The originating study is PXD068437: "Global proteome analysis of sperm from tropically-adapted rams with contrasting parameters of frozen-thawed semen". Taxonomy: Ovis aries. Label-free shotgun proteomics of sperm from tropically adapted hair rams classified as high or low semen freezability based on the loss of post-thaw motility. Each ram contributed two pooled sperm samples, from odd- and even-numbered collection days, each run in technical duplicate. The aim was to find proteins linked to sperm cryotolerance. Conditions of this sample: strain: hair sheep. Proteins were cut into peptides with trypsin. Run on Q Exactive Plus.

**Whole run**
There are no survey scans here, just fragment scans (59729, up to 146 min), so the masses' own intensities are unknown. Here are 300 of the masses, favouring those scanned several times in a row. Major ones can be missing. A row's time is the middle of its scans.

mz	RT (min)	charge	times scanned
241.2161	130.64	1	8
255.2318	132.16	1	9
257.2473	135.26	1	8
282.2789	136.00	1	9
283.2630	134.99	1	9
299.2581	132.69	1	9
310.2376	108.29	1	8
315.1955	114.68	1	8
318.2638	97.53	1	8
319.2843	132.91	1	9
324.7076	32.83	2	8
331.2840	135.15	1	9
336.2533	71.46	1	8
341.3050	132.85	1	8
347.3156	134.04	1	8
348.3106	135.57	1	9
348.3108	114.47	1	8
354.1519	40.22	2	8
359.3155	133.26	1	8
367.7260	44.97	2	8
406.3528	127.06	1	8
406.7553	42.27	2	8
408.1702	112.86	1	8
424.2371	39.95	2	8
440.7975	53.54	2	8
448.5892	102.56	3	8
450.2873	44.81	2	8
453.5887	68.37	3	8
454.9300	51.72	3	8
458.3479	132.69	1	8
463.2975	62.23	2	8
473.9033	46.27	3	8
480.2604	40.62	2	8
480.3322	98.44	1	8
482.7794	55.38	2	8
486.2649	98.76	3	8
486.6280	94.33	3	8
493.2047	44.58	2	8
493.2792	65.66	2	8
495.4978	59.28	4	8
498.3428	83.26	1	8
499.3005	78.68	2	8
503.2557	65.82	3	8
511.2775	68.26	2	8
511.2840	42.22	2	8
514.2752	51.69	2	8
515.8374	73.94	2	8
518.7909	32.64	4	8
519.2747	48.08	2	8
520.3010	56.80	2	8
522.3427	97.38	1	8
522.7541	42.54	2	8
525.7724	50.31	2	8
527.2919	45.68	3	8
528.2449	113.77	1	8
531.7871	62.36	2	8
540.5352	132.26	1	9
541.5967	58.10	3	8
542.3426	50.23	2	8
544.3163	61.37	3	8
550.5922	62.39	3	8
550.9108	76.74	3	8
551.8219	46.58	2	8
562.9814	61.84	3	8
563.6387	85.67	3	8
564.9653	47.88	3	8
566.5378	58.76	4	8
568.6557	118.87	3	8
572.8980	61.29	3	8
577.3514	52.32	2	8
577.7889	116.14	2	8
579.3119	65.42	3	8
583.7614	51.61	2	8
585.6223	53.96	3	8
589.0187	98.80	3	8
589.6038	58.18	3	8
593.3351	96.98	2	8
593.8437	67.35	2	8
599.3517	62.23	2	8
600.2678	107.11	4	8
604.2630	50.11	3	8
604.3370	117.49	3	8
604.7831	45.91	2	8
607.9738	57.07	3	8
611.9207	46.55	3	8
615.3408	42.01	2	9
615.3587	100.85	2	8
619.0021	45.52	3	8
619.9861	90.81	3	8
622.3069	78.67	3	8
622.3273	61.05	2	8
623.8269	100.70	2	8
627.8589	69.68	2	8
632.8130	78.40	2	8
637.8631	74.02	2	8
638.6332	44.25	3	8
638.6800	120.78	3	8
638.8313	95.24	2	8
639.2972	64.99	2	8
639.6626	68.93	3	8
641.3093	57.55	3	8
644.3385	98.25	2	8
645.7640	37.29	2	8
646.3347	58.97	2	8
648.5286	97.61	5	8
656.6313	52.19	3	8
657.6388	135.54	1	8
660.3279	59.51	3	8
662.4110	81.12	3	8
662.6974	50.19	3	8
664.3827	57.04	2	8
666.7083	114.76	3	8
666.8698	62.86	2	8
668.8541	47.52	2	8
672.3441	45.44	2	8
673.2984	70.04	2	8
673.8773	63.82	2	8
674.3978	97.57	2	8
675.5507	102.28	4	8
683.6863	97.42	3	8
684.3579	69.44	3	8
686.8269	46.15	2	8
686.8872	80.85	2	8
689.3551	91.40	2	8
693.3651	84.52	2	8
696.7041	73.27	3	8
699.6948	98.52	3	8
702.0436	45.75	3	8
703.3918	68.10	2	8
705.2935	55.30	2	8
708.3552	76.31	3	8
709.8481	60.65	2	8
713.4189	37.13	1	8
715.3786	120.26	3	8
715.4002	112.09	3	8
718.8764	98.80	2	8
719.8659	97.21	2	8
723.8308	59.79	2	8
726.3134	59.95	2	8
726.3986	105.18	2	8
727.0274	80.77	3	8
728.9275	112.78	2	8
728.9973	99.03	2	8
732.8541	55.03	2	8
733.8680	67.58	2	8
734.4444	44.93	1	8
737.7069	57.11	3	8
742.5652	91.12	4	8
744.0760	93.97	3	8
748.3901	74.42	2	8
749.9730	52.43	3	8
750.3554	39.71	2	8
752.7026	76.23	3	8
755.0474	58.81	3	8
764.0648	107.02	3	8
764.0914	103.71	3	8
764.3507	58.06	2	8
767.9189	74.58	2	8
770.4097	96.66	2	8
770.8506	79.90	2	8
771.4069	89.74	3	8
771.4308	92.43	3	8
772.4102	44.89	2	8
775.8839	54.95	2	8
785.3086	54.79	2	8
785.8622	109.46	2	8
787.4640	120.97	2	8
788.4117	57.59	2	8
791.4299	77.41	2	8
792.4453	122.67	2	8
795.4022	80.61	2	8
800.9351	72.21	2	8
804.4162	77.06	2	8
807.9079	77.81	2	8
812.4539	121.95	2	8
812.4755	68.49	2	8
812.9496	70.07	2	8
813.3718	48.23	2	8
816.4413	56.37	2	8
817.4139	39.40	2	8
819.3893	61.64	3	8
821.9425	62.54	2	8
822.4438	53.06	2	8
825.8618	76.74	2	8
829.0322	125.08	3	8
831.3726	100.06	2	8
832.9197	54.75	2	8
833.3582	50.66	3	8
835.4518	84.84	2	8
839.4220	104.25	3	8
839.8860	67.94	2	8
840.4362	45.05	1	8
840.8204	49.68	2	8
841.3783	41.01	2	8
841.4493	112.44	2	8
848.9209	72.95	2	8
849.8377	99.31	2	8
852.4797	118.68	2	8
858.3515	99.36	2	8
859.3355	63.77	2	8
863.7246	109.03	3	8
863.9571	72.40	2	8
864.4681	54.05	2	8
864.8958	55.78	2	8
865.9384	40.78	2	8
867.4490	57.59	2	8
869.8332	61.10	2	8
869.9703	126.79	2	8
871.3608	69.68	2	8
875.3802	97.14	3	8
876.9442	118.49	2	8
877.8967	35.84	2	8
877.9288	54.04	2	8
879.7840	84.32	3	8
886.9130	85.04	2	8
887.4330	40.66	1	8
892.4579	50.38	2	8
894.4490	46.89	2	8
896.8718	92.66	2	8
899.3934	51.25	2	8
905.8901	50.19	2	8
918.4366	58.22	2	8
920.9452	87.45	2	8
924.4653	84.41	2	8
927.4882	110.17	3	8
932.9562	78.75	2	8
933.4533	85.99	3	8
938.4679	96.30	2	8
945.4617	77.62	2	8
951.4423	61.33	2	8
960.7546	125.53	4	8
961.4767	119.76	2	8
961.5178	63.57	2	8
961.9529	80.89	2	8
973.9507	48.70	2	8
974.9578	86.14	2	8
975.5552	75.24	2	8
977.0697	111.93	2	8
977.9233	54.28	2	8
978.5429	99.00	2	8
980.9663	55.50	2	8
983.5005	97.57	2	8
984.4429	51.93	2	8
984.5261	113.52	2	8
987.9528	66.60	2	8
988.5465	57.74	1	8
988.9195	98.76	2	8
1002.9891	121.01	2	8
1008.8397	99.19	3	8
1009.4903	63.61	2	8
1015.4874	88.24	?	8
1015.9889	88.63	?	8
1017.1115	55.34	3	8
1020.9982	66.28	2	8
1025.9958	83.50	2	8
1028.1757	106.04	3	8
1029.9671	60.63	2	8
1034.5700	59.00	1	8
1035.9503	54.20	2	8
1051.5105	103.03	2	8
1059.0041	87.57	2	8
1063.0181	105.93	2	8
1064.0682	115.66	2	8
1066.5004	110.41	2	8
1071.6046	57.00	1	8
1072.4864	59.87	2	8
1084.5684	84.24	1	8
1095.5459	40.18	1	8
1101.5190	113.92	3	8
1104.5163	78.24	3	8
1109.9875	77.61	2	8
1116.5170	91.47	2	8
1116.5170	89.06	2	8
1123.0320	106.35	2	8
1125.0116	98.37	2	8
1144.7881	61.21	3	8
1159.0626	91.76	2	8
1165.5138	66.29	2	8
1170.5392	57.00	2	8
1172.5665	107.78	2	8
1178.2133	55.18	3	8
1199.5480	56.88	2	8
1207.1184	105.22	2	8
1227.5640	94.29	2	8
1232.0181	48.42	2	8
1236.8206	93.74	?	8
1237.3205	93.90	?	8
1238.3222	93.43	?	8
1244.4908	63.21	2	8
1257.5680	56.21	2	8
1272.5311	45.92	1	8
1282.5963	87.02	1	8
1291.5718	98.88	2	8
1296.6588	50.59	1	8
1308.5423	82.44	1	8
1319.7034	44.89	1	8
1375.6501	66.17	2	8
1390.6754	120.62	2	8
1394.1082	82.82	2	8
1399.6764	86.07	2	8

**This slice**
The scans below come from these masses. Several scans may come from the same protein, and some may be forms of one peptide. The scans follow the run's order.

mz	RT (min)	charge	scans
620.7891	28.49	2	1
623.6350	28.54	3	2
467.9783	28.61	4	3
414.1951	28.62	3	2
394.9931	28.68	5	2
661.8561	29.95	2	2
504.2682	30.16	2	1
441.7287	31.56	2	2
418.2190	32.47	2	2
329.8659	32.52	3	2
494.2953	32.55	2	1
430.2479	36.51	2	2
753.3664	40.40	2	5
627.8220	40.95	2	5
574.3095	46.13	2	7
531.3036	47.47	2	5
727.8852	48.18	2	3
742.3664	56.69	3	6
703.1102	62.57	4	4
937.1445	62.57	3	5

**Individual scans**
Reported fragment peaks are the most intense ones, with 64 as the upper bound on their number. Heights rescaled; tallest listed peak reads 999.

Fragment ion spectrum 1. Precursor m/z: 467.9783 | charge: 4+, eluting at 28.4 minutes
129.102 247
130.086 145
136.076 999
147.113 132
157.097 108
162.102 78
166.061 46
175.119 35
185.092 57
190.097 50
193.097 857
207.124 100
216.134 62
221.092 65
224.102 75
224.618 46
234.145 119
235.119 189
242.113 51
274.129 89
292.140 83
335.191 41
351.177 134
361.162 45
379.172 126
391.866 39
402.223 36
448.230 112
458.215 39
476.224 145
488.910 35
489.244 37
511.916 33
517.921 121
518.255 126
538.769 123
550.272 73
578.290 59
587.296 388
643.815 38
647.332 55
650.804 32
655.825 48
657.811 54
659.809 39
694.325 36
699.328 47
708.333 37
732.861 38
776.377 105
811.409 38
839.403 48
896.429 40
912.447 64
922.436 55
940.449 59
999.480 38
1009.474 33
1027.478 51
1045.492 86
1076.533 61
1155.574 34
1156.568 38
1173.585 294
Rank 1: GYPSGPHPSADRGPSATSK (0.99)
Source protein: Spermatogenesis and centriole associated 1 (SPATC1, A0AC11B0M9)
Assigned peaks: y1-H2O at 129.102, y1-NH3 at 130.086, imm. Y at 136.076, y1 at 147.113, internal PS-CO at 157.097, internal PS at 185.092, a2 at 193.097, internal PH-CO at 207.124, y2-H2O at 216.134, b2 at 221.092, internal PSG-H2O at 224.102, y2 at 234.145, internal PH at 235.119, internal PSG at 242.113, internal GPH at 292.140, y3 at 335.191, internal SGPH at 379.172, y12³⁺ at 391.866, y8²⁺ at 402.223, b10²⁺ at 476.224, y15³⁺ at 488.910, y15³⁺ 13C at 489.244, y16³⁺ at 517.921, y16³⁺ 13C at 518.255, y11²⁺ at 538.769, y17³⁺ at 550.272, y12-H2O²⁺ at 578.290, y12²⁺ at 587.296, y7 at 647.332, y13²⁺ at 655.825, y15²⁺ at 732.861, y16²⁺ at 776.377, y11 at 1076.533, y12-H2O at 1155.574, y12-NH3 at 1156.568, y12 at 1173.585

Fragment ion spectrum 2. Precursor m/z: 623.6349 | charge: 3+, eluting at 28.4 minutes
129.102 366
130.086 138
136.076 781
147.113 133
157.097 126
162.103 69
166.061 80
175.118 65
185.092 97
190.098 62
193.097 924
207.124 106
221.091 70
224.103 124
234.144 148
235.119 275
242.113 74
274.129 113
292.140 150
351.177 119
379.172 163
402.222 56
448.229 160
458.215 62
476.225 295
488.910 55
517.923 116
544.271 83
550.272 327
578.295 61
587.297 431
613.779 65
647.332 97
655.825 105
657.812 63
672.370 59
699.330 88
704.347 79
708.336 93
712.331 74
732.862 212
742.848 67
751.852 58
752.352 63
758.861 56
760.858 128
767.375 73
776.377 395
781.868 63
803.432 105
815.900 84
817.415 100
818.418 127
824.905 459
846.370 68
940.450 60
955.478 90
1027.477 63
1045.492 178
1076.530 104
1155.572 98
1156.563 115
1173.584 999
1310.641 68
The same neutral mass as scan 1, in a different charge state and at about the same time. The peaks in common include scan 1's y11, y12, y12²⁺, y13²⁺, y15²⁺, y16²⁺, y16³⁺ and y17³⁺.
Rank 1: GYPSGPHPSADRGPSATSK (0.99)
Source protein: Spermatogenesis and centriole associated 1 (SPATC1, A0AC11B0M9)
Assigned peaks: y1-H2O at 129.102, y1-NH3 at 130.086, imm. Y at 136.076, y1 at 147.113, internal PS-CO at 157.097, internal PS at 185.092, a2 at 193.097, internal PH-CO at 207.124, b2 at 221.091, internal PSG-H2O at 224.103, y2 at 234.144, internal PH at 235.119, internal PSG at 242.113, internal GPH at 292.140, internal SGPH at 379.172, y8²⁺ at 402.222, internal PSGPH at 476.225, y16³⁺ at 517.923, y17³⁺ at 550.272, y12-H2O²⁺ at 578.295, y12²⁺ at 587.297, y7 at 647.332, y13²⁺ at 655.825, y14²⁺ at 704.347, y15²⁺ at 732.862, y16-H2O²⁺ at 767.375, y16²⁺ at 776.377, y8 at 803.432, y17-H2O²⁺ at 815.900, y17²⁺ at 824.905, y11 at 1076.530, y12-H2O at 1155.572, y12-NH3 at 1156.563, y12 at 1173.584, y13 at 1310.641

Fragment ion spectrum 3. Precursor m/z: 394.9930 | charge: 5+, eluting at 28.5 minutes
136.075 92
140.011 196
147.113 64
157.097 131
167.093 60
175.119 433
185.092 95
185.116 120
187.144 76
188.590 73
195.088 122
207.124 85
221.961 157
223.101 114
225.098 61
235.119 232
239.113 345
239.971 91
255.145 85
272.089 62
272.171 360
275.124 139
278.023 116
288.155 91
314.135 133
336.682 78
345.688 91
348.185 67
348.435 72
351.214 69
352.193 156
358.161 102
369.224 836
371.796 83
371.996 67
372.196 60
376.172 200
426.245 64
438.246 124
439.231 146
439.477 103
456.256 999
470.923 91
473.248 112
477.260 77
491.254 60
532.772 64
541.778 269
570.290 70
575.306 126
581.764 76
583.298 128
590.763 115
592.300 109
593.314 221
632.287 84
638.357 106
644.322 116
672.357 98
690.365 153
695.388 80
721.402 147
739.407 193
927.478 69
Rank 1: THHS[Phospho]PSRPSLTPHSPPR (0.90)
Source protein: Spermatogenesis and centriole associated 1 (SPATC1, A0AC11B0M9)
Assigned peaks: internal PS-CO at 157.097, y1 at 175.119, internal PS at 185.092, y3²⁺ at 185.116, b3²⁺ at 188.590, internal PH-CO at 207.124, b4-H3PO4²⁺ at 223.101, internal HS at 225.098, internal PH at 235.119, b2 at 239.113, y2-NH3 at 255.145, b4²⁺ at 272.089, y2 at 272.171, internal HH at 275.124, y5-H2O²⁺ at 288.155, y6-H2O²⁺ at 336.682, y6²⁺ at 345.688, y3-H2O at 351.214, y3-NH3 at 352.193, b3-H2O at 358.161, y3 at 369.224, b3 at 376.172, y4-H2O at 438.246, y4-NH3 at 439.231, y4 at 456.256, b10-H3PO4²⁺ at 541.778, y5-H2O at 575.306, b10-H2O²⁺ at 581.764, b10²⁺ at 590.763, b11-H3PO4²⁺ at 592.300, y5 at 593.314, b11-H2O²⁺ at 632.287, internal PSRPSL at 638.357, y6-H2O at 672.357, y6 at 690.365

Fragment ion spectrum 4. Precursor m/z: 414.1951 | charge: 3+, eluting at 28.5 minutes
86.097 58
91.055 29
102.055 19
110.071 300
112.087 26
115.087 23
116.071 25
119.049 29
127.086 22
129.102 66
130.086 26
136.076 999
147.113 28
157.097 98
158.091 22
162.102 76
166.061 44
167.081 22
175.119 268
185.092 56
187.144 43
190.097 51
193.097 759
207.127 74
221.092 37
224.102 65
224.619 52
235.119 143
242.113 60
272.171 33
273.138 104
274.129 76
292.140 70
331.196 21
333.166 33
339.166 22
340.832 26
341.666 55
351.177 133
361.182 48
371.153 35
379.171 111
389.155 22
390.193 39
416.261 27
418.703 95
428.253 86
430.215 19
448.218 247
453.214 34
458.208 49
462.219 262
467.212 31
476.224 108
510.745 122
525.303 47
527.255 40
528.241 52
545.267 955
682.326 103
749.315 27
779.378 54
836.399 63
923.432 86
Compared with scan 2, the neutral mass is about 628.32 Da lighter. Shared peaks include scan 2's b2. Shifted by that mass, divided by the ion's charge: scan 2's y8 to 175.119 (y1 here), y11 to 448.218 (y4 here), y12 to 545.267 (y5 here), y12²⁺ to 273.138 (y5²⁺ here), y13 to 682.326 (y6 here).
Rank 1: GYPSGPHPSADR (0.99)
Source protein: Spermatogenesis and centriole associated 1 (SPATC1, A0AC11B0M9)
Assigned peaks: imm. H at 110.071, imm. R-NH3 at 112.087, imm. Y at 136.076, internal PS-CO at 157.097, y1-NH3 at 158.091, internal PS-H2O at 167.081, y1 at 175.119, internal PS at 185.092, a2 at 193.097, b2 at 221.092, internal PSG-H2O at 224.102, internal PH at 235.119, internal PSG at 242.113, y5²⁺ at 273.138, internal GPH at 292.140, internal PSGP at 339.166, y10³⁺ at 340.832, y6²⁺ at 341.666, y3 at 361.182, internal PSAD at 371.153, internal SGPH at 379.171, y7²⁺ at 390.193, y8²⁺ at 418.703, y4 at 448.218, y9-H2O²⁺ at 453.214, y9²⁺ at 462.219, b10-H2O²⁺ at 467.212, b10²⁺ at 476.224, y10²⁺ at 510.745, y5-H2O at 527.255, y5-NH3 at 528.241, y5 at 545.267, y6 at 682.326, y7 at 779.378, y8 at 836.399, y9 at 923.432

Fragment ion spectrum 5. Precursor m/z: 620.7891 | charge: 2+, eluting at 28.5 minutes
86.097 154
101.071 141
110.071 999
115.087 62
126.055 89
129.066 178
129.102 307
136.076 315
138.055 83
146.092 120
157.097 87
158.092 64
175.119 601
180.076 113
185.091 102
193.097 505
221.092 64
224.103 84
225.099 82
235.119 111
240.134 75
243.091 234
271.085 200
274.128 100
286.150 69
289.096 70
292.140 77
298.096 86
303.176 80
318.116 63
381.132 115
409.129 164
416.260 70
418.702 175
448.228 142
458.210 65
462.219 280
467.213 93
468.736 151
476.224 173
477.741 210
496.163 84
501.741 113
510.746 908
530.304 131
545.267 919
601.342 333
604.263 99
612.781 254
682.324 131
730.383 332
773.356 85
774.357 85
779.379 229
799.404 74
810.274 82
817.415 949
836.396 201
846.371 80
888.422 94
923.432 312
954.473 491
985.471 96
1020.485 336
Same neutral mass as scan 4, at another charge and at about the same time. The peaks in common include scan 4's y5, y6, y7, y8, y8²⁺, y9, y9²⁺ and y10²⁺.
Rank 1: GYPSGPHPSADR (0.99)
Source protein: Spermatogenesis and centriole associated 1 (SPATC1, A0AC11B0M9)
Assigned peaks: imm. H at 110.071, imm. Y at 136.076, internal PS-CO at 157.097, y1-NH3 at 158.092, y1 at 175.119, internal PS at 185.091, a2 at 193.097, b2 at 221.092, internal PH at 235.119, internal GPH at 292.140, y8²⁺ at 418.702, y9²⁺ at 462.219, b10-H2O²⁺ at 467.213, b10²⁺ at 476.224, y10-H2O²⁺ at 501.741, y10²⁺ at 510.746, y5 at 545.267, y6 at 682.324, y7 at 779.379, y8 at 836.396, y9 at 923.432, y10 at 1020.485

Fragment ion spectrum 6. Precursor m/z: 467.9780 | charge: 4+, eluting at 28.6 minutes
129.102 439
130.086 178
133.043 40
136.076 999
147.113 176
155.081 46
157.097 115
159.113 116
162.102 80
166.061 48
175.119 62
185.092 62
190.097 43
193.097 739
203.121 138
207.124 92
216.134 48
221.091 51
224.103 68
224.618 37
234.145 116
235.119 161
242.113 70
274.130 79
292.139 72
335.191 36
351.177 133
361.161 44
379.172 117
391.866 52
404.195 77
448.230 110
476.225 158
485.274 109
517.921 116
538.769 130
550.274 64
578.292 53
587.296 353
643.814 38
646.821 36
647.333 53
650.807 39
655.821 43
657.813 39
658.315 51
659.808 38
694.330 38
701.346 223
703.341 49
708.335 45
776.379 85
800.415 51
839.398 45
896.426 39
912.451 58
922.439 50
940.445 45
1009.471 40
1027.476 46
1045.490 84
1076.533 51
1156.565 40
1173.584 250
The same neutral mass as scan 2, in a different charge state and at about the same time. The peaks in common include that scan's y7, y11, y12, y12²⁺, y13²⁺, y16²⁺, y16³⁺ and y17³⁺.
Rank 1: GYPSGPHPSADRGPSATSK (0.99)
Source protein: Spermatogenesis and centriole associated 1 (SPATC1, A0AC11B0M9)
Assigned peaks: y1-H2O at 129.102, y1-NH3 at 130.086, imm. Y at 136.076, y1 at 147.113, internal GP at 155.081, internal PS-CO at 157.097, internal PS at 185.092, a2 at 193.097, internal PH-CO at 207.124, y2-H2O at 216.134, b2 at 221.091, internal PSG-H2O at 224.103, y2 at 234.145, internal PH at 235.119, internal PSG at 242.113, internal GPH at 292.139, y3 at 335.191, internal SGPH at 379.172, y12³⁺ at 391.866, internal PSGPH at 476.225, y16³⁺ at 517.921, y11²⁺ at 538.769, y17³⁺ at 550.274, y12-H2O²⁺ at 578.292, y12²⁺ at 587.296, y13-H2O²⁺ at 646.821, y7 at 647.333, y13²⁺ at 655.821, y16²⁺ at 776.379, y11 at 1076.533, y12-NH3 at 1156.565, y12 at 1173.584

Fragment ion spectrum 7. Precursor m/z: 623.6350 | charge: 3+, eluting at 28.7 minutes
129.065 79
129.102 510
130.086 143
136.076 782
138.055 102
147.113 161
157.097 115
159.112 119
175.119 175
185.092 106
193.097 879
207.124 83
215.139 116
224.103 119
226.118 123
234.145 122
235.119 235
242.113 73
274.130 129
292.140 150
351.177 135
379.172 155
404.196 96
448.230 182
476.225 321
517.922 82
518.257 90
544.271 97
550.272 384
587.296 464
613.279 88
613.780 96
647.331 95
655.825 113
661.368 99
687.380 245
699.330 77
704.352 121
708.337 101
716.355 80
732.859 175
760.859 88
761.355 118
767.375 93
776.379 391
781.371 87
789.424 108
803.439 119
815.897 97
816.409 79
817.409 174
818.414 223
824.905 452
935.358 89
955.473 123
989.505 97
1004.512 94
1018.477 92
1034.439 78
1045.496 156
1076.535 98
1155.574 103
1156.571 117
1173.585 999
Same neutral mass as scan 6, at another charge and at about the same time. The peaks in common include scan 6's y7, y11, y12, y12²⁺, y13²⁺, y16²⁺, y16³⁺ and y17³⁺.
Rank 1: GYPSGPHPSADRGPSATSK (0.99)
Source protein: Spermatogenesis and centriole associated 1 (SPATC1, A0AC11B0M9)
Assigned peaks: y1-H2O at 129.102, y1-NH3 at 130.086, imm. Y at 136.076, y1 at 147.113, internal PS-CO at 157.097, internal PS at 185.092, a2 at 193.097, internal PH-CO at 207.124, internal PSG-H2O at 224.103, y2 at 234.145, internal PH at 235.119, internal PSG at 242.113, internal GPH at 292.140, internal SGPH at 379.172, internal PSGPH at 476.225, y16³⁺ at 517.922, y16³⁺ 13C at 518.257, y17³⁺ at 550.272, y12²⁺ at 587.296, y7 at 647.331, y13²⁺ at 655.825, y14²⁺ at 704.352, y15²⁺ at 732.859, y16-H2O²⁺ at 767.375, y16²⁺ at 776.379, y8 at 803.439, y17-H2O²⁺ at 815.897, y17²⁺ at 824.905, y10 at 989.505, y11 at 1076.535, y12-H2O at 1155.574, y12-H2O 13C at 1156.571, y12 at 1173.585

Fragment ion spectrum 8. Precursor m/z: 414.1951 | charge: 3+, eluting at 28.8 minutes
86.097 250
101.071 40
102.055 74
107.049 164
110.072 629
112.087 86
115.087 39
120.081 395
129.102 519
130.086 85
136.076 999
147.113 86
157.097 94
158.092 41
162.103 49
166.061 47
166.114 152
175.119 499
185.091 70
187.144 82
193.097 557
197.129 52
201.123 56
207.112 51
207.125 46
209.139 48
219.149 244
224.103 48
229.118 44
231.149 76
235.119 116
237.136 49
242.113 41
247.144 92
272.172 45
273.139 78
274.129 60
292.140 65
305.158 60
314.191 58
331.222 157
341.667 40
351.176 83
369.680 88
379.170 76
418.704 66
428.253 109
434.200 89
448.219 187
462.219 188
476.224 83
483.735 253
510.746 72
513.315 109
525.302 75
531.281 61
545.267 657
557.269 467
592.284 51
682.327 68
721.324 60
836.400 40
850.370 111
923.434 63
The same precursor as scan 4 and at about the same time. Recurring here: that scan's y5²⁺, y6, y6²⁺, y8, y8²⁺, y9, y9²⁺ and y10²⁺.
Rank 1: GYPSGPHPSADR (0.99)
Source protein: Spermatogenesis and centriole associated 1 (SPATC1, A0AC11B0M9)
Assigned peaks: imm. H at 110.072, imm. R-NH3 at 112.087, imm. Y at 136.076, internal PS-CO at 157.097, y1-NH3 at 158.092, y1 at 175.119, internal PS at 185.091, a2 at 193.097, internal PH-CO at 207.125, internal PSG-H2O at 224.103, internal PH at 235.119, internal PSG at 242.113, y5²⁺ at 273.139, internal GPH at 292.140, y6²⁺ at 341.667, internal SGPH at 379.170, y8²⁺ at 418.704, y4 at 448.219, y9²⁺ at 462.219, b10²⁺ at 476.224, y10²⁺ at 510.746, y5 at 545.267, y11²⁺ at 592.284, y6 at 682.327, y8 at 836.400, y9 at 923.434

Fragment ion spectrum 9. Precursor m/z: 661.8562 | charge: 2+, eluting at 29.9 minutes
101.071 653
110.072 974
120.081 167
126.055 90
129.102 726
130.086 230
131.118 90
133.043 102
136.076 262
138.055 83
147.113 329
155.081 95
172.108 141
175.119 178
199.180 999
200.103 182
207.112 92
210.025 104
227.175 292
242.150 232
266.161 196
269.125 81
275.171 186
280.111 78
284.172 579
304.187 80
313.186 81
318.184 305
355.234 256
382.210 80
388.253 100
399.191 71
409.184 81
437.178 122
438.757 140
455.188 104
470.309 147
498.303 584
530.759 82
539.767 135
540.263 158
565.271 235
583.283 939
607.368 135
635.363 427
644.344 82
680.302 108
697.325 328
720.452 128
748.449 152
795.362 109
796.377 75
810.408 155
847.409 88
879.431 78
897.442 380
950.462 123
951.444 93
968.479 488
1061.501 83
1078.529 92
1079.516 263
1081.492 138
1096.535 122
Rank 1: IIQASLNPSDHK (0.99)
Source protein: Spermatogenesis and centriole associated 1 (SPATC1, A0AC11B0M9)
Assigned peaks: imm. Q at 101.071, imm. H at 110.072, y1-H2O at 129.102, y1-NH3 at 130.086, y1 at 147.113, internal QA-CO at 172.108, a2 at 199.180, internal QA at 200.103, b2 at 227.175, internal IQ at 242.150, y2-H2O at 266.161, y2 at 284.172, internal IQA at 313.186, b3 at 355.234, internal PSDH at 437.178, y10-H2O²⁺ at 539.767, y10-NH3²⁺ at 540.263, y5-H2O at 565.271, y5 at 583.283, y6-NH3 at 680.302, y6 at 697.325, y7 at 810.408, y8-H2O at 879.431, y8 at 897.442, y9-H2O at 950.462, y9-NH3 at 951.444, y9 at 968.479, y10-H2O at 1078.529, y10-NH3 at 1079.516, y10 at 1096.535

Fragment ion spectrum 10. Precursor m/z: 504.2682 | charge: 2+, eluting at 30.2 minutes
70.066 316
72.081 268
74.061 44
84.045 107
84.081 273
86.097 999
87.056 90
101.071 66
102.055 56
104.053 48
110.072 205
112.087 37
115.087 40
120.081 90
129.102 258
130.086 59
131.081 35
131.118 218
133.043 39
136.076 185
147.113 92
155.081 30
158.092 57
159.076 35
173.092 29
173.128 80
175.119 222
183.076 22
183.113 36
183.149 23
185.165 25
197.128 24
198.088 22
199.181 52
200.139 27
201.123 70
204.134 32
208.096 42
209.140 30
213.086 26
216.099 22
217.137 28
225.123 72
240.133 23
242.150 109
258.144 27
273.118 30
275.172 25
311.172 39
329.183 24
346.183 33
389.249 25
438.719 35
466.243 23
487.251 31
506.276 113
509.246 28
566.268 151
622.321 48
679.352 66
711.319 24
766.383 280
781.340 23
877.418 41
Rank 1: LQSLGYNGR (0.99)
Source protein: Spermatogenesis and centriole associated 1 (SPATC1, A0AC11B0M9)
Assigned peaks: imm. Q-NH3 at 84.045, imm. L/I at 86.097, imm. N at 87.056, imm. Q at 101.071, imm. R-NH3 at 112.087, imm. Y at 136.076, y1-NH3 at 158.092, internal SL-CO at 173.128, y1 at 175.119, internal SL-H2O at 183.113, internal QS-H2O at 198.088, internal SL at 201.123, internal QS at 216.099, b2-NH3 at 225.123, internal SLG-H2O at 240.133, b2 at 242.150, internal SLG at 258.144, b3-H2O at 311.172, b3 at 329.183, y3 at 346.183, y8-H2O²⁺ at 438.719, y4 at 509.246, y5 at 566.268, y6 at 679.352, y7 at 766.383, y8-NH3 at 877.418

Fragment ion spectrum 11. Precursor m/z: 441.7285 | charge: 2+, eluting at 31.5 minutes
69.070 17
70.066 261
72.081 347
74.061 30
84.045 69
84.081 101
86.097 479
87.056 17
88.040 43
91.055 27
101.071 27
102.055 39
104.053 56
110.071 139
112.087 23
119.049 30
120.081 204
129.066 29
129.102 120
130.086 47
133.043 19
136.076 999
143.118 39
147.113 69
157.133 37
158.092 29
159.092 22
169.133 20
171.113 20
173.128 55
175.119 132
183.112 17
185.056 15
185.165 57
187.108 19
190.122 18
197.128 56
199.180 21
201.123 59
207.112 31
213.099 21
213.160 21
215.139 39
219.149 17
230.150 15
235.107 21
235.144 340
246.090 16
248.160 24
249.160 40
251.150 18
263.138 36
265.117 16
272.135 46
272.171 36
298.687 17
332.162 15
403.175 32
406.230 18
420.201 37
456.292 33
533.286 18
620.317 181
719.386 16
Rank 1: YVSIMNR (0.99)
Source protein: Spermatogenesis and centriole associated 1 (SPATC1, A0AC11B0M9)
Assigned peaks: imm. V at 72.081, imm. L/I at 86.097, imm. N at 87.056, imm. M at 104.053, imm. R-NH3 at 112.087, imm. Y at 136.076, y1-NH3 at 158.092, internal SI-CO at 173.128, y1 at 175.119, internal SI-H2O at 183.112, internal VS at 187.108, internal SI at 201.123, a2 at 235.144, internal MN at 246.090, b2 at 263.138, y2-NH3 at 272.135, b3-H2O at 332.162, y3-NH3 at 403.175, y3 at 420.201, y4 at 533.286, y5 at 620.317, y6 at 719.386

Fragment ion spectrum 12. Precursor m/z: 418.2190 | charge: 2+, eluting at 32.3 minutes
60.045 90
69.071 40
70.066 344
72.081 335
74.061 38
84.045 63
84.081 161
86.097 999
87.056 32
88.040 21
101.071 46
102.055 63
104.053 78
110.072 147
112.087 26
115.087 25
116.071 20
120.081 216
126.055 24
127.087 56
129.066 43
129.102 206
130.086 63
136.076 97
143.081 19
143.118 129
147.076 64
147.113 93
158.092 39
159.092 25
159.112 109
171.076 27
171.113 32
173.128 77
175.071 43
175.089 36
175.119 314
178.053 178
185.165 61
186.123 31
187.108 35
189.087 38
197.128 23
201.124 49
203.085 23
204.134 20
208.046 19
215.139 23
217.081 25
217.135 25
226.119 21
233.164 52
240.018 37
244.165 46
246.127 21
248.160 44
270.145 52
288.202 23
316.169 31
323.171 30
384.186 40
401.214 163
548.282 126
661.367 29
Rank 1: SSIFPER (0.95)
Source protein: Spermatogenesis and centriole associated 1 (SPATC1, A0AC11B0M9)
Assigned peaks: a1 at 60.045, imm. P at 70.066, imm. E-H2O at 84.045, imm. L/I at 86.097, imm. E at 102.055, imm. R-NH3 at 112.087, imm. F at 120.081, a2 at 147.076, y1-NH3 at 158.092, internal SI-CO at 173.128, b2 at 175.071, y1 at 175.119, internal SI at 201.124, b3-H2O at 270.145, y3-NH3 at 384.186, y3 at 401.214, y4 at 548.282, y5 at 661.367

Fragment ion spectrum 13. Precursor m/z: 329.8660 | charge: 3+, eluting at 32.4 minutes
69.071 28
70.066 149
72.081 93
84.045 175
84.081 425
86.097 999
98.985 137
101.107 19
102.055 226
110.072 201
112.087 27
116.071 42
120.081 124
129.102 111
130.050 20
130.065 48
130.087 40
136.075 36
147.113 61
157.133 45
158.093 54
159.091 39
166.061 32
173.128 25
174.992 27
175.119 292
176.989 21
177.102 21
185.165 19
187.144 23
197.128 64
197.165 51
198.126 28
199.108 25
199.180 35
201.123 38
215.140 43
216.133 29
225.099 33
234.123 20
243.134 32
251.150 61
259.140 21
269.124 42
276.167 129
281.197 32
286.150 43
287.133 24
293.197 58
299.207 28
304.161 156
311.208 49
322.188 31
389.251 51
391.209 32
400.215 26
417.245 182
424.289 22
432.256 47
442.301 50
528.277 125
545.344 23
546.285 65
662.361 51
Rank 1: KSILELER (0.99)
Source protein: Spermatogenesis and centriole associated 1 (SPATC1, A0AC11B0M9)
Assigned peaks: imm. E-H2O at 84.045, imm. K-NH3 at 84.081, imm. L/I at 86.097, a1 at 101.107, imm. E at 102.055, imm. R-NH3 at 112.087, y1-NH3 at 158.093, internal SI-CO at 173.128, y1 at 175.119, b2-H2O at 198.126, b2-NH3 at 199.108, internal SI at 201.123, internal LE-CO at 215.140, b2 at 216.133, internal LE at 243.134, y2-H2O at 286.150, y2-NH3 at 287.133, y2 at 304.161, b3-H2O at 311.208, y3-NH3 at 400.215, y3 at 417.245, b4-H2O at 424.289, b4 at 442.301, y4-H2O at 528.277, y4 at 546.285

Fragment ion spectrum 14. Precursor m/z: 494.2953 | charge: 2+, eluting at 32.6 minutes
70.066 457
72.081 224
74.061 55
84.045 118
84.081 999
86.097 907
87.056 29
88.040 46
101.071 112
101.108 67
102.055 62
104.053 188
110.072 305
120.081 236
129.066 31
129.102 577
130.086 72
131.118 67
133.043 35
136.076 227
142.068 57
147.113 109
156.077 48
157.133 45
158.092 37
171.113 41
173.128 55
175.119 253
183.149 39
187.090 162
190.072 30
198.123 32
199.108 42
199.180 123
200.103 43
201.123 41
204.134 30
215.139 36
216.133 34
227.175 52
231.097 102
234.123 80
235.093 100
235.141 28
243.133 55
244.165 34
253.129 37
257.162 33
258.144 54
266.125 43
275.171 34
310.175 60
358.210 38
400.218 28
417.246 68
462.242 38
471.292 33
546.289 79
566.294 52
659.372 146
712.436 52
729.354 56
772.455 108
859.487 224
The same neutral mass as scan 13, in a different charge state and at about the same time. Shared peaks include scan 13's b2, y1, y3 and y4.
Rank 1: KSILELER (0.99)
Source protein: Spermatogenesis and centriole associated 1 (SPATC1, A0AC11B0M9)
Assigned peaks: imm. E-H2O at 84.045, imm. K-NH3 at 84.081, imm. L/I at 86.097, a1 at 101.108, imm. E at 102.055, y1-NH3 at 158.092, y1 at 175.119, b2-H2O at 198.123, b2-NH3 at 199.108, b2 at 216.133, y3-NH3 at 400.218, y3 at 417.246, y4 at 546.289, y5 at 659.372, y6 at 772.455, y7 at 859.487

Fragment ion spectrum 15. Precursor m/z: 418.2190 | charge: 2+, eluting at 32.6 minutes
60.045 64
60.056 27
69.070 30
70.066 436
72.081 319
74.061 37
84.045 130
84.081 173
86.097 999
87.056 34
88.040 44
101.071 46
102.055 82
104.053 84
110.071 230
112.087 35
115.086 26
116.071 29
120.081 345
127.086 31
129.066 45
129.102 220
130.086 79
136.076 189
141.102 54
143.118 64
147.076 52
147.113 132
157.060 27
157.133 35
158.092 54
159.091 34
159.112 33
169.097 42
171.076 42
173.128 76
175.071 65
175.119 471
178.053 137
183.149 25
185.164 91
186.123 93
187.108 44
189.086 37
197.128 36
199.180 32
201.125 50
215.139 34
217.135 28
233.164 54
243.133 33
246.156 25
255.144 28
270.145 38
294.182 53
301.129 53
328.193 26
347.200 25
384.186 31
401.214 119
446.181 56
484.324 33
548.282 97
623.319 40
The same precursor as scan 12 and at about the same time. The peaks in common include scan 12's b2, y1, y3 and y4.
Rank 1: SSIFPER (0.90)
Source protein: Spermatogenesis and centriole associated 1 (SPATC1, A0AC11B0M9)
Assigned peaks: a1 at 60.045, imm. P at 70.066, imm. E-H2O at 84.045, imm. L/I at 86.097, imm. E at 102.055, imm. R-NH3 at 112.087, imm. F at 120.081, a2 at 147.076, b2-H2O at 157.060, y1-NH3 at 158.092, internal SI-CO at 173.128, b2 at 175.071, y1 at 175.119, internal SI at 201.125, b3-H2O at 270.145, y3-NH3 at 384.186, y3 at 401.214, y4 at 548.282

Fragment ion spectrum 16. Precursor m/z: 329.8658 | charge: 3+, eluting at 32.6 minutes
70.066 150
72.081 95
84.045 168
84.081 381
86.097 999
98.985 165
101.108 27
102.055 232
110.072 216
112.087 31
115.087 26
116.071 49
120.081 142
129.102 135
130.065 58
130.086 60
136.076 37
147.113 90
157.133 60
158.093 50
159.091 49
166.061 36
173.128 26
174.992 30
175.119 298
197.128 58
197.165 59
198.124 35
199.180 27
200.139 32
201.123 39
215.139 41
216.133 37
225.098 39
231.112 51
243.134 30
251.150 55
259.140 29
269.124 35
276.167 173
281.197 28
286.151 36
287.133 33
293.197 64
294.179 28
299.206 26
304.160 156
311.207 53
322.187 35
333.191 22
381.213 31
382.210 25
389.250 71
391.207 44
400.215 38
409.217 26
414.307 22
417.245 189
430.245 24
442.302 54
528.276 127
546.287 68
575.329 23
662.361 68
The same neutral mass as scan 14, in a different charge state and at about the same time. Shared peaks include scan 14's b2, y1, y3 and y4.
Rank 1: KSILELER (0.99)
Source protein: Spermatogenesis and centriole associated 1 (SPATC1, A0AC11B0M9)
Assigned peaks: imm. E-H2O at 84.045, imm. K-NH3 at 84.081, imm. L/I at 86.097, a1 at 101.108, imm. E at 102.055, imm. R-NH3 at 112.087, y1-NH3 at 158.093, y1 at 175.119, b2-H2O at 198.124, b2 at 216.133, y2-H2O at 286.151, y2-NH3 at 287.133, y2 at 304.160, b3-H2O at 311.207, y3-NH3 at 400.215, a4 at 414.307, y3 at 417.245, y7²⁺ at 430.245, b4 at 442.302, y4-H2O at 528.276, y4 at 546.287

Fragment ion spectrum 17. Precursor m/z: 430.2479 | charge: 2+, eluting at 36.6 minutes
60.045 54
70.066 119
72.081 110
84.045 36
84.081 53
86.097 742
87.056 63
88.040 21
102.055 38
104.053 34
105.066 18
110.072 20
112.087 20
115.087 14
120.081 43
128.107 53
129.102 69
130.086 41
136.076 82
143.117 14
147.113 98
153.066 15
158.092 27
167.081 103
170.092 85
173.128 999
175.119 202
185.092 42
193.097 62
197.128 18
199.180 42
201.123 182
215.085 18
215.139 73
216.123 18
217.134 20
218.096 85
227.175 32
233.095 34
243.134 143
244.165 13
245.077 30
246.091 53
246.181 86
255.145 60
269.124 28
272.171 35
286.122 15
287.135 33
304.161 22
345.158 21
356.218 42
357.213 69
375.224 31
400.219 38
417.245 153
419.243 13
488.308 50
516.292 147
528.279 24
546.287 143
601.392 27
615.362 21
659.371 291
Relative to scan 16, this peptide measures about 128.09 Da lighter. The peaks in common include that scan's y1, y2, y3 and y4.
Rank 1: SILELER (0.98)
Source protein: Spermatogenesis and centriole associated 1 (SPATC1, A0AC11B0M9)
Assigned peaks: a1 at 60.045, imm. E-H2O at 84.045, imm. L/I at 86.097, imm. E at 102.055, imm. R-NH3 at 112.087, y1-NH3 at 158.092, a2 at 173.128, y1 at 175.119, internal IL-CO at 199.180, b2 at 201.123, internal LE-CO at 215.139, internal IL at 227.175, internal LE at 243.134, y2-NH3 at 287.135, y2 at 304.161, internal ILE at 356.218, y3-NH3 at 400.219, y3 at 417.245, y4-H2O at 528.279, y4 at 546.287, y5 at 659.371

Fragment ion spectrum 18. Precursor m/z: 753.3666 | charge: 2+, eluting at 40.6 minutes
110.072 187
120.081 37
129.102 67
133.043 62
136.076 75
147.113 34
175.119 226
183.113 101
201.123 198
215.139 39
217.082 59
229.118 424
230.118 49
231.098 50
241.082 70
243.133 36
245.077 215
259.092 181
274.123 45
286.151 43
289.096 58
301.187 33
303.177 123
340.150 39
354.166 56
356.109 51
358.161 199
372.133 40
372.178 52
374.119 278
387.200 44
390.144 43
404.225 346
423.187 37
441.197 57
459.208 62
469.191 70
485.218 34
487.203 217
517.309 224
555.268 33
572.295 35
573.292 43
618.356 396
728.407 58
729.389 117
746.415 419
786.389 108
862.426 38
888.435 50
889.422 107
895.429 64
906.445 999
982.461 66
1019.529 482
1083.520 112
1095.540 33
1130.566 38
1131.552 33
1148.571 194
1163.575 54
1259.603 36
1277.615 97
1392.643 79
Rank 1: LDEELC[Carbamidomethyl]QTLTQR (0.99)
Source protein: Spermatogenesis and centriole associated 1 (SPATC1, A0AC11B0M9)
Assigned peaks: imm. C(cam) at 133.043, y1 at 175.119, a2 at 201.123, internal TL at 215.139, internal DE-CO at 217.082, b2 at 229.118, internal EE-CO at 231.098, internal EE-H2O at 241.082, internal EL at 243.133, internal DE at 245.077, internal EE at 259.092, internal LC[Carbamidomethyl] at 274.123, y2-NH3 at 286.151, internal C[Carbamidomethyl]Q at 289.096, y2 at 303.177, b3-H2O at 340.150, internal EEL-H2O at 354.166, internal DEE-H2O at 356.109, b3 at 358.161, internal C[Carbamidomethyl]QT-H2O at 372.133, internal EEL at 372.178, internal DEE at 374.119, y3-NH3 at 387.200, internal C[Carbamidomethyl]QT at 390.144, y3 at 404.225, a4 at 459.208, b4-H2O at 469.191, b4 at 487.203, y4 at 517.309, y5 at 618.356, y6-H2O at 728.407, y6-NH3 at 729.389, y6 at 746.415, y7-H2O at 888.435, y7-NH3 at 889.422, y7 at 906.445, y8 at 1019.529, y9-H2O at 1130.566, y9-NH3 at 1131.552, y9 at 1148.571, y10-H2O at 1259.603, y10 at 1277.615, y11 at 1392.643

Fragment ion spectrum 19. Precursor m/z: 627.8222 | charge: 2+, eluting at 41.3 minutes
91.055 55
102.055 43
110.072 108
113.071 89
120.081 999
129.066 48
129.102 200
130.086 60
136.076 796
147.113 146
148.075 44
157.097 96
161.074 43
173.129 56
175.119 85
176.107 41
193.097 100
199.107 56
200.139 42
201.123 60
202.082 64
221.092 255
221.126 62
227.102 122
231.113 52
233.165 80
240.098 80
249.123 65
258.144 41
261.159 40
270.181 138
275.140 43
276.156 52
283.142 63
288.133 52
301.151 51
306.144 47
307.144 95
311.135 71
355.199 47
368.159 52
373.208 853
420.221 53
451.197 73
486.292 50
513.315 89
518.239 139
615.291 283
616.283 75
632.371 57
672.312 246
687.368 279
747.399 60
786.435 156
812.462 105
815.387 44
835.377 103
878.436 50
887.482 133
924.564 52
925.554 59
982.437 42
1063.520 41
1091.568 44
Rank 1: YGFTVSNIPEK (0.99)
Source protein: Spermatogenesis and centriole associated 1 (SPATC1, A0AC11B0M9)
Assigned peaks: imm. E at 102.055, imm. F at 120.081, y1-H2O at 129.102, y1-NH3 at 130.086, imm. Y at 136.076, y1 at 147.113, internal TV-CO at 173.129, a2 at 193.097, internal PE-CO at 199.107, internal TV at 201.123, internal SN at 202.082, b2 at 221.092, internal FT-CO at 221.126, internal PE at 227.102, internal FT-H2O at 231.113, internal FT at 249.123, y2-H2O at 258.144, y2 at 276.156, internal VSN-H2O at 283.142, internal GFT-H2O at 288.133, internal VSN at 301.151, internal GFT at 306.144, y3-H2O at 355.199, b3 at 368.159, y3 at 373.208, b4-H2O at 451.197, y4 at 486.292, y6 at 687.368, y7 at 786.435, y8 at 887.482, y10 at 1091.568

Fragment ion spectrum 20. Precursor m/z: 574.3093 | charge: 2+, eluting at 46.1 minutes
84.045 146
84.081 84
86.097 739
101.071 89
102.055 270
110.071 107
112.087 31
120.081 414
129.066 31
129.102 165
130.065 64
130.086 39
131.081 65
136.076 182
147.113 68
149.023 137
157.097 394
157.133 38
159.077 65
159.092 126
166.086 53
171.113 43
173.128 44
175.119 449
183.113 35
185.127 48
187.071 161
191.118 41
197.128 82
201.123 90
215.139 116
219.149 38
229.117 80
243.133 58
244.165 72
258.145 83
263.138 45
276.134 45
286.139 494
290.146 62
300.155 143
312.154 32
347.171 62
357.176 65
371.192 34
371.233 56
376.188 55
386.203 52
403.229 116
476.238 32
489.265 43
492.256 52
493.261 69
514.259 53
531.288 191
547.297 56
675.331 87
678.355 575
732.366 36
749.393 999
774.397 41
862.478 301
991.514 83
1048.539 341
Rank 1: VGEIAFQLDR (0.99)
Source protein: Spermatogenesis and centriole associated 1 (SPATC1, A0AC11B0M9)
Assigned peaks: imm. E-H2O at 84.045, imm. L/I at 86.097, imm. Q at 101.071, imm. E at 102.055, imm. R-NH3 at 112.087, imm. F at 120.081, a2 at 129.102, b2 at 157.097, internal IA-CO at 157.133, internal GE-CO at 159.077, y1 at 175.119, internal IA at 185.127, internal GE at 187.071, internal LD-CO at 201.123, internal EI-CO at 215.139, internal LD at 229.117, internal EI at 243.133, a3 at 258.145, internal FQ at 276.134, b3 at 286.139, y2 at 290.146, internal GEI at 300.155, internal AFQ at 347.171, internal QLD at 357.176, internal GEIA at 371.192, y3-NH3 at 386.203, y3 at 403.229, y4-NH3 at 514.259, y4 at 531.288, y5 at 678.355, y6-NH3 at 732.366, y6 at 749.393, y7 at 862.478, y8 at 991.514, y9 at 1048.539

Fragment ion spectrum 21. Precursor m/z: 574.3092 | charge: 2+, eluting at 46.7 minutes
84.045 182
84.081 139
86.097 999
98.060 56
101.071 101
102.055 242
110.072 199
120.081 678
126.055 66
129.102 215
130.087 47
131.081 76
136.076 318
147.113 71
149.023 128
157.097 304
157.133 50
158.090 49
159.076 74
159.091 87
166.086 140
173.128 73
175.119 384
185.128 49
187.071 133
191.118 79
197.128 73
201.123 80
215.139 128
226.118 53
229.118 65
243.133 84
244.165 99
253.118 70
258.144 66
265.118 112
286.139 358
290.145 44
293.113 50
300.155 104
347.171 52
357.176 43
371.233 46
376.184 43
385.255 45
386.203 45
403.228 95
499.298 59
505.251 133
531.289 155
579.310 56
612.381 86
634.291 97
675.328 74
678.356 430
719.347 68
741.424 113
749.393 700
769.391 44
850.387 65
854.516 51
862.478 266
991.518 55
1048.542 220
The same precursor as scan 20. Shared peaks include that scan's y2, y3, y4, y5, y6, y7, y8 and y9.
Rank 1: VGEIAFQLDR (0.99)
Source protein: Spermatogenesis and centriole associated 1 (SPATC1, A0AC11B0M9)
Assigned peaks: imm. E-H2O at 84.045, imm. L/I at 86.097, imm. Q at 101.071, imm. E at 102.055, imm. F at 120.081, a2 at 129.102, b2 at 157.097, internal IA-CO at 157.133, y1-NH3 at 158.090, internal GE-CO at 159.076, y1 at 175.119, internal IA at 185.128, internal GE at 187.071, internal LD-CO at 201.123, internal EI-CO at 215.139, internal LD at 229.118, internal EI at 243.133, a3 at 258.144, b3 at 286.139, y2 at 290.145, internal GEI at 300.155, internal AFQ at 347.171, internal QLD at 357.176, y3-NH3 at 386.203, y3 at 403.228, y4 at 531.289, y5 at 678.356, y6 at 749.393, y7 at 862.478, y8 at 991.518, y9 at 1048.542

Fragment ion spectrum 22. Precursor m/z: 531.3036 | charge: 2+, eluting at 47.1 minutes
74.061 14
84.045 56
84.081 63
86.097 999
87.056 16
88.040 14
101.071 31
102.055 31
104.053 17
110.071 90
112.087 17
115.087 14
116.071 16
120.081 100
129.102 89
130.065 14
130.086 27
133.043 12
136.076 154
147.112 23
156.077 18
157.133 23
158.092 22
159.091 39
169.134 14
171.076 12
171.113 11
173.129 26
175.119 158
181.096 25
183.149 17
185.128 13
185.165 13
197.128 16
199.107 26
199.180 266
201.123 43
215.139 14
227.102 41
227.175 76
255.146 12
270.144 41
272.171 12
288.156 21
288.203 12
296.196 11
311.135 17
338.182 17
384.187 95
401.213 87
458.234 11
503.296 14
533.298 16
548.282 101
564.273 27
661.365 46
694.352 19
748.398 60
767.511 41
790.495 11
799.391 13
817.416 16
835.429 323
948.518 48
Relative to scan 12, the neutral mass is about 226.17 Da heavier. Shared peaks include that scan's y1, y3, y4 and y5.
Rank 1: ILSSIFPER (0.99)
Source protein: Spermatogenesis and centriole associated 1 (SPATC1, A0AC11B0M9)
Assigned peaks: imm. E-H2O at 84.045, imm. L/I at 86.097, imm. E at 102.055, imm. R-NH3 at 112.087, imm. F at 120.081, y1-NH3 at 158.092, internal LS-CO at 173.129, y1 at 175.119, internal PE-CO at 199.107, a2 at 199.180, internal LS at 201.123, internal PE at 227.102, b2 at 227.175, internal LSS-H2O at 270.144, internal LSS at 288.156, b3-H2O at 296.196, y3-NH3 at 384.187, y3 at 401.213, y4 at 548.282, y5 at 661.365, y6 at 748.398, y7-H2O at 817.416, y7 at 835.429, y8 at 948.518

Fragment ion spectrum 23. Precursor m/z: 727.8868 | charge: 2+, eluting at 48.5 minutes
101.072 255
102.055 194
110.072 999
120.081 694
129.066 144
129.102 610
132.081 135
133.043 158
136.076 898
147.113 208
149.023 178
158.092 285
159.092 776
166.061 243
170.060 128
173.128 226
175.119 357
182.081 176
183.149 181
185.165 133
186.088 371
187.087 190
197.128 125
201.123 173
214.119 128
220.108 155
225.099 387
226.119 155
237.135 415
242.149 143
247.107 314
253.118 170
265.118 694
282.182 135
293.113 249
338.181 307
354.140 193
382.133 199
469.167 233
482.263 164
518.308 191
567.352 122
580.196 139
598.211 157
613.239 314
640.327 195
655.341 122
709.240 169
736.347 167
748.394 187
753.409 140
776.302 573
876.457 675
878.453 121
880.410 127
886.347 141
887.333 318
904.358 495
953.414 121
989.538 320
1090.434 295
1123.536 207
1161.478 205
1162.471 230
Rank 1: VHPALTEQLVNAY (0.99)
Source protein: Spermatogenesis and centriole associated 1 (SPATC1, A0AC11B0M9)
Assigned peaks: imm. Q at 101.072, imm. E at 102.055, imm. H at 110.072, imm. Y at 136.076, y1 at 182.081, b2 at 237.135, y2 at 253.118, internal PAL at 282.182, b5 at 518.308, internal PALTEQ at 640.327, b7 at 748.394, b8 at 876.457, b9 at 989.538

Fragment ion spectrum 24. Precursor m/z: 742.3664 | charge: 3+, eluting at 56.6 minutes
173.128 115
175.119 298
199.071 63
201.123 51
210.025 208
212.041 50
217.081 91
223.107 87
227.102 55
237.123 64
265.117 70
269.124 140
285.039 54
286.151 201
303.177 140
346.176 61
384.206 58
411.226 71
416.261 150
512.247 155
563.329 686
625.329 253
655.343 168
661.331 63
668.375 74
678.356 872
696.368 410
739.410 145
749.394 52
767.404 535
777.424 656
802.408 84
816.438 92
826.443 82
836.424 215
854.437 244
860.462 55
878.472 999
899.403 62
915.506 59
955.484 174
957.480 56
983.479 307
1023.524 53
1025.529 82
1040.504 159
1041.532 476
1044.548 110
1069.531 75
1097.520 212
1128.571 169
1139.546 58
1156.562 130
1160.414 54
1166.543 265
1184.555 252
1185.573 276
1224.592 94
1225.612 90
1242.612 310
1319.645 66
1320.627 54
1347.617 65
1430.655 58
Rank 1: ERPELAASEGGSYTVDFLQR (0.99)
Source protein: Spermatogenesis and centriole associated 1 (SPATC1, A0AC11B0M9)
Assigned peaks: internal TV-CO at 173.128, y1 at 175.119, internal SE-H2O at 199.071, internal TV at 201.123, internal SE at 217.081, internal PE at 227.102, internal YT-CO at 237.123, internal YT at 265.117, b2-NH3 at 269.124, b2 at 286.151, y2 at 303.177, b7²⁺ at 384.206, internal PELA at 411.226, y3 at 416.261, b4 at 512.247, y4 at 563.329, b5 at 625.329, y5-NH3 at 661.331, a6 at 668.375, y5 at 678.356, b6 at 696.368, a7 at 739.410, b7-H2O at 749.394, b7 at 767.404, y6 at 777.424, a8 at 826.443, b8-H2O at 836.424, b8 at 854.437, y7-H2O at 860.462, y7 at 878.472, a9 at 955.484, b9 at 983.479, y8-H2O at 1023.524, b10 at 1040.504, y8 at 1041.532, a11 at 1069.531, b11 at 1097.520, y9 at 1128.571, a12 at 1156.562, b12-H2O at 1166.543, b12 at 1184.555, y11-H2O at 1224.592, y11 at 1242.612, b13 at 1347.617, b14-H2O at 1430.655

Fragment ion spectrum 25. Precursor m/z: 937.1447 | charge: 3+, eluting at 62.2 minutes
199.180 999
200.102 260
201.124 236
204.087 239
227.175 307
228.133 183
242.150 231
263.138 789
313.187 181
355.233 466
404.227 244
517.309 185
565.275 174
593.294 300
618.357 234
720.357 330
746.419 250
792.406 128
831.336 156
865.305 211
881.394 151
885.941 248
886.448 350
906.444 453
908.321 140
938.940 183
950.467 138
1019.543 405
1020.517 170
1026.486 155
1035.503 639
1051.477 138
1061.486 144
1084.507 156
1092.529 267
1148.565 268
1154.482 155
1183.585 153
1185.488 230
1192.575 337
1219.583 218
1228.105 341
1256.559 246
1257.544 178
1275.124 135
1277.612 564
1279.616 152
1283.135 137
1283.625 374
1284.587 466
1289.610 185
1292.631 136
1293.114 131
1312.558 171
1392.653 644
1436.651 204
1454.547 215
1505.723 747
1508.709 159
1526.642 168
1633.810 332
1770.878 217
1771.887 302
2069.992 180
Compared with scan 18, the neutral mass is about 1303.69 Da heavier. The peaks in common include that scan's y4, y5, y6, y7, y8, y9, y10 and y11.
Rank 1: IIQASLNPSDHKLDEELC[Carbamidomethyl]QTLTQR (0.99)
Source protein: Spermatogenesis and centriole associated 1 (SPATC1, A0AC11B0M9)
Assigned peaks: a2 at 199.180, internal QA at 200.102, internal SL at 201.124, b2 at 227.175, internal LN at 228.133, internal IQ at 242.150, internal IQA at 313.187, b3 at 355.233, y3 at 404.227, y4 at 517.309, internal PSDHK at 565.275, y5 at 618.357, y6 at 746.419, y14²⁺ at 885.941, y14²⁺ 13C at 886.448, y7 at 906.444, y8 at 1019.543, y17-H2O²⁺ at 1026.486, y17²⁺ at 1035.503, y18²⁺ at 1092.529, y9 at 1148.565, y20-H2O²⁺ at 1183.585, y20²⁺ at 1192.575, y21-NH3²⁺ at 1219.583, y21²⁺ at 1228.105, y10 at 1277.612, y22-H2O²⁺ at 1283.135, y22-NH3²⁺ at 1283.625, y11 at 1392.653, y12 at 1505.723, y13 at 1633.810, y14 at 1770.878, y14 13C at 1771.887, y17 at 2069.992

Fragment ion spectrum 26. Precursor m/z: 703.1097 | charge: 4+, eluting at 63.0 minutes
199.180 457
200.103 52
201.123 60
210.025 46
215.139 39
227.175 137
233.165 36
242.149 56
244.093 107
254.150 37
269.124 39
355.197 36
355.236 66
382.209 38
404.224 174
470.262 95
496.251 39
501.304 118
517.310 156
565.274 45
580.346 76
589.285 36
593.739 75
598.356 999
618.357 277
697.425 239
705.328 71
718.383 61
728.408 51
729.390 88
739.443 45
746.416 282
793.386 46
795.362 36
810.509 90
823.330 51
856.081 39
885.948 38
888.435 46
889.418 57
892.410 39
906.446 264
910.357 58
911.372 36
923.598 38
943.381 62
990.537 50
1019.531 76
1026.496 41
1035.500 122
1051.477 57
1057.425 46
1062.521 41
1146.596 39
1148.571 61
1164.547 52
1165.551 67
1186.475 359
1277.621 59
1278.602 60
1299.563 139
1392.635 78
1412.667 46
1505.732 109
The same neutral mass as scan 25, at another charge. The peaks in common include scan 25's y7, y8, y9, y10, y11, y12, y14²⁺ and y17²⁺.
Rank 1: IIQASLNPSDHKLDEELC[Carbamidomethyl]QTLTQR (0.99)
Source protein: Spermatogenesis and centriole associated 1 (SPATC1, A0AC11B0M9)
Assigned peaks: a2 at 199.180, internal QA at 200.103, internal SL at 201.123, internal TL at 215.139, b2 at 227.175, internal IQ at 242.149, b3 at 355.236, y3 at 404.224, y4 at 517.310, internal PSDHK at 565.274, y5 at 618.357, y6-H2O at 728.408, y6-NH3 at 729.390, y6 at 746.416, y14²⁺ at 885.948, y7-H2O at 888.435, y7-NH3 at 889.418, y7 at 906.446, y8 at 1019.531, y17-H2O²⁺ at 1026.496, y17²⁺ at 1035.500, y9 at 1148.571, y10 at 1277.621, y11 at 1392.635, y12 at 1505.732

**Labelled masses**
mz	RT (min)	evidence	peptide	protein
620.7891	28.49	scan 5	GYPSGPHPSADR	SPATC1
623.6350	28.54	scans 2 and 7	GYPSGPHPSADRGPSATSK	SPATC1
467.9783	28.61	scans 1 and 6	GYPSGPHPSADRGPSATSK	SPATC1
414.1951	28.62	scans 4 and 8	GYPSGPHPSADR	SPATC1
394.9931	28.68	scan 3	THHS[Phospho]PSRPSLTPHSPPR	SPATC1
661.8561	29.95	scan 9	IIQASLNPSDHK	SPATC1
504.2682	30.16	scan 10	LQSLGYNGR	SPATC1
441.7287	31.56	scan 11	YVSIMNR	SPATC1
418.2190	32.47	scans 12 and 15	SSIFPER	SPATC1
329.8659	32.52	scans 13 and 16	KSILELER	SPATC1
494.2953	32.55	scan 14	KSILELER	SPATC1
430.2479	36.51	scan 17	SILELER	SPATC1
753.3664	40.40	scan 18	LDEELC[Carbamidomethyl]QTLTQR	SPATC1
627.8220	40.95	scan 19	YGFTVSNIPEK	SPATC1
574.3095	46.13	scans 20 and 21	VGEIAFQLDR	SPATC1
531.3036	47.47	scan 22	ILSSIFPER	SPATC1
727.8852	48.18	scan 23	VHPALTEQLVNAY	SPATC1
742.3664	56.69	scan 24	ERPELAASEGGSYTVDFLQR	SPATC1
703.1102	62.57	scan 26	IIQASLNPSDHKLDEELC[Carbamidomethyl]QTLTQR	SPATC1
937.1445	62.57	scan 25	IIQASLNPSDHKLDEELC[Carbamidomethyl]QTLTQR	SPATC1

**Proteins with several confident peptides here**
- Scans 1, 2, 3, 4, 5, 6, 7, 8, 9, 10, 11, 12, 13, 14, 15, 16, 17, 18, 19, 20, 21, 22, 23, 24, 25 and 26: 16 peptides of Spermatogenesis and centriole associated 1 (SPATC1, A0AC11B0M9). These scans cover residues 265-283, 387-403, 432-439, 465-474, 476-484, 488-551 and 556-575 of its 610 residues.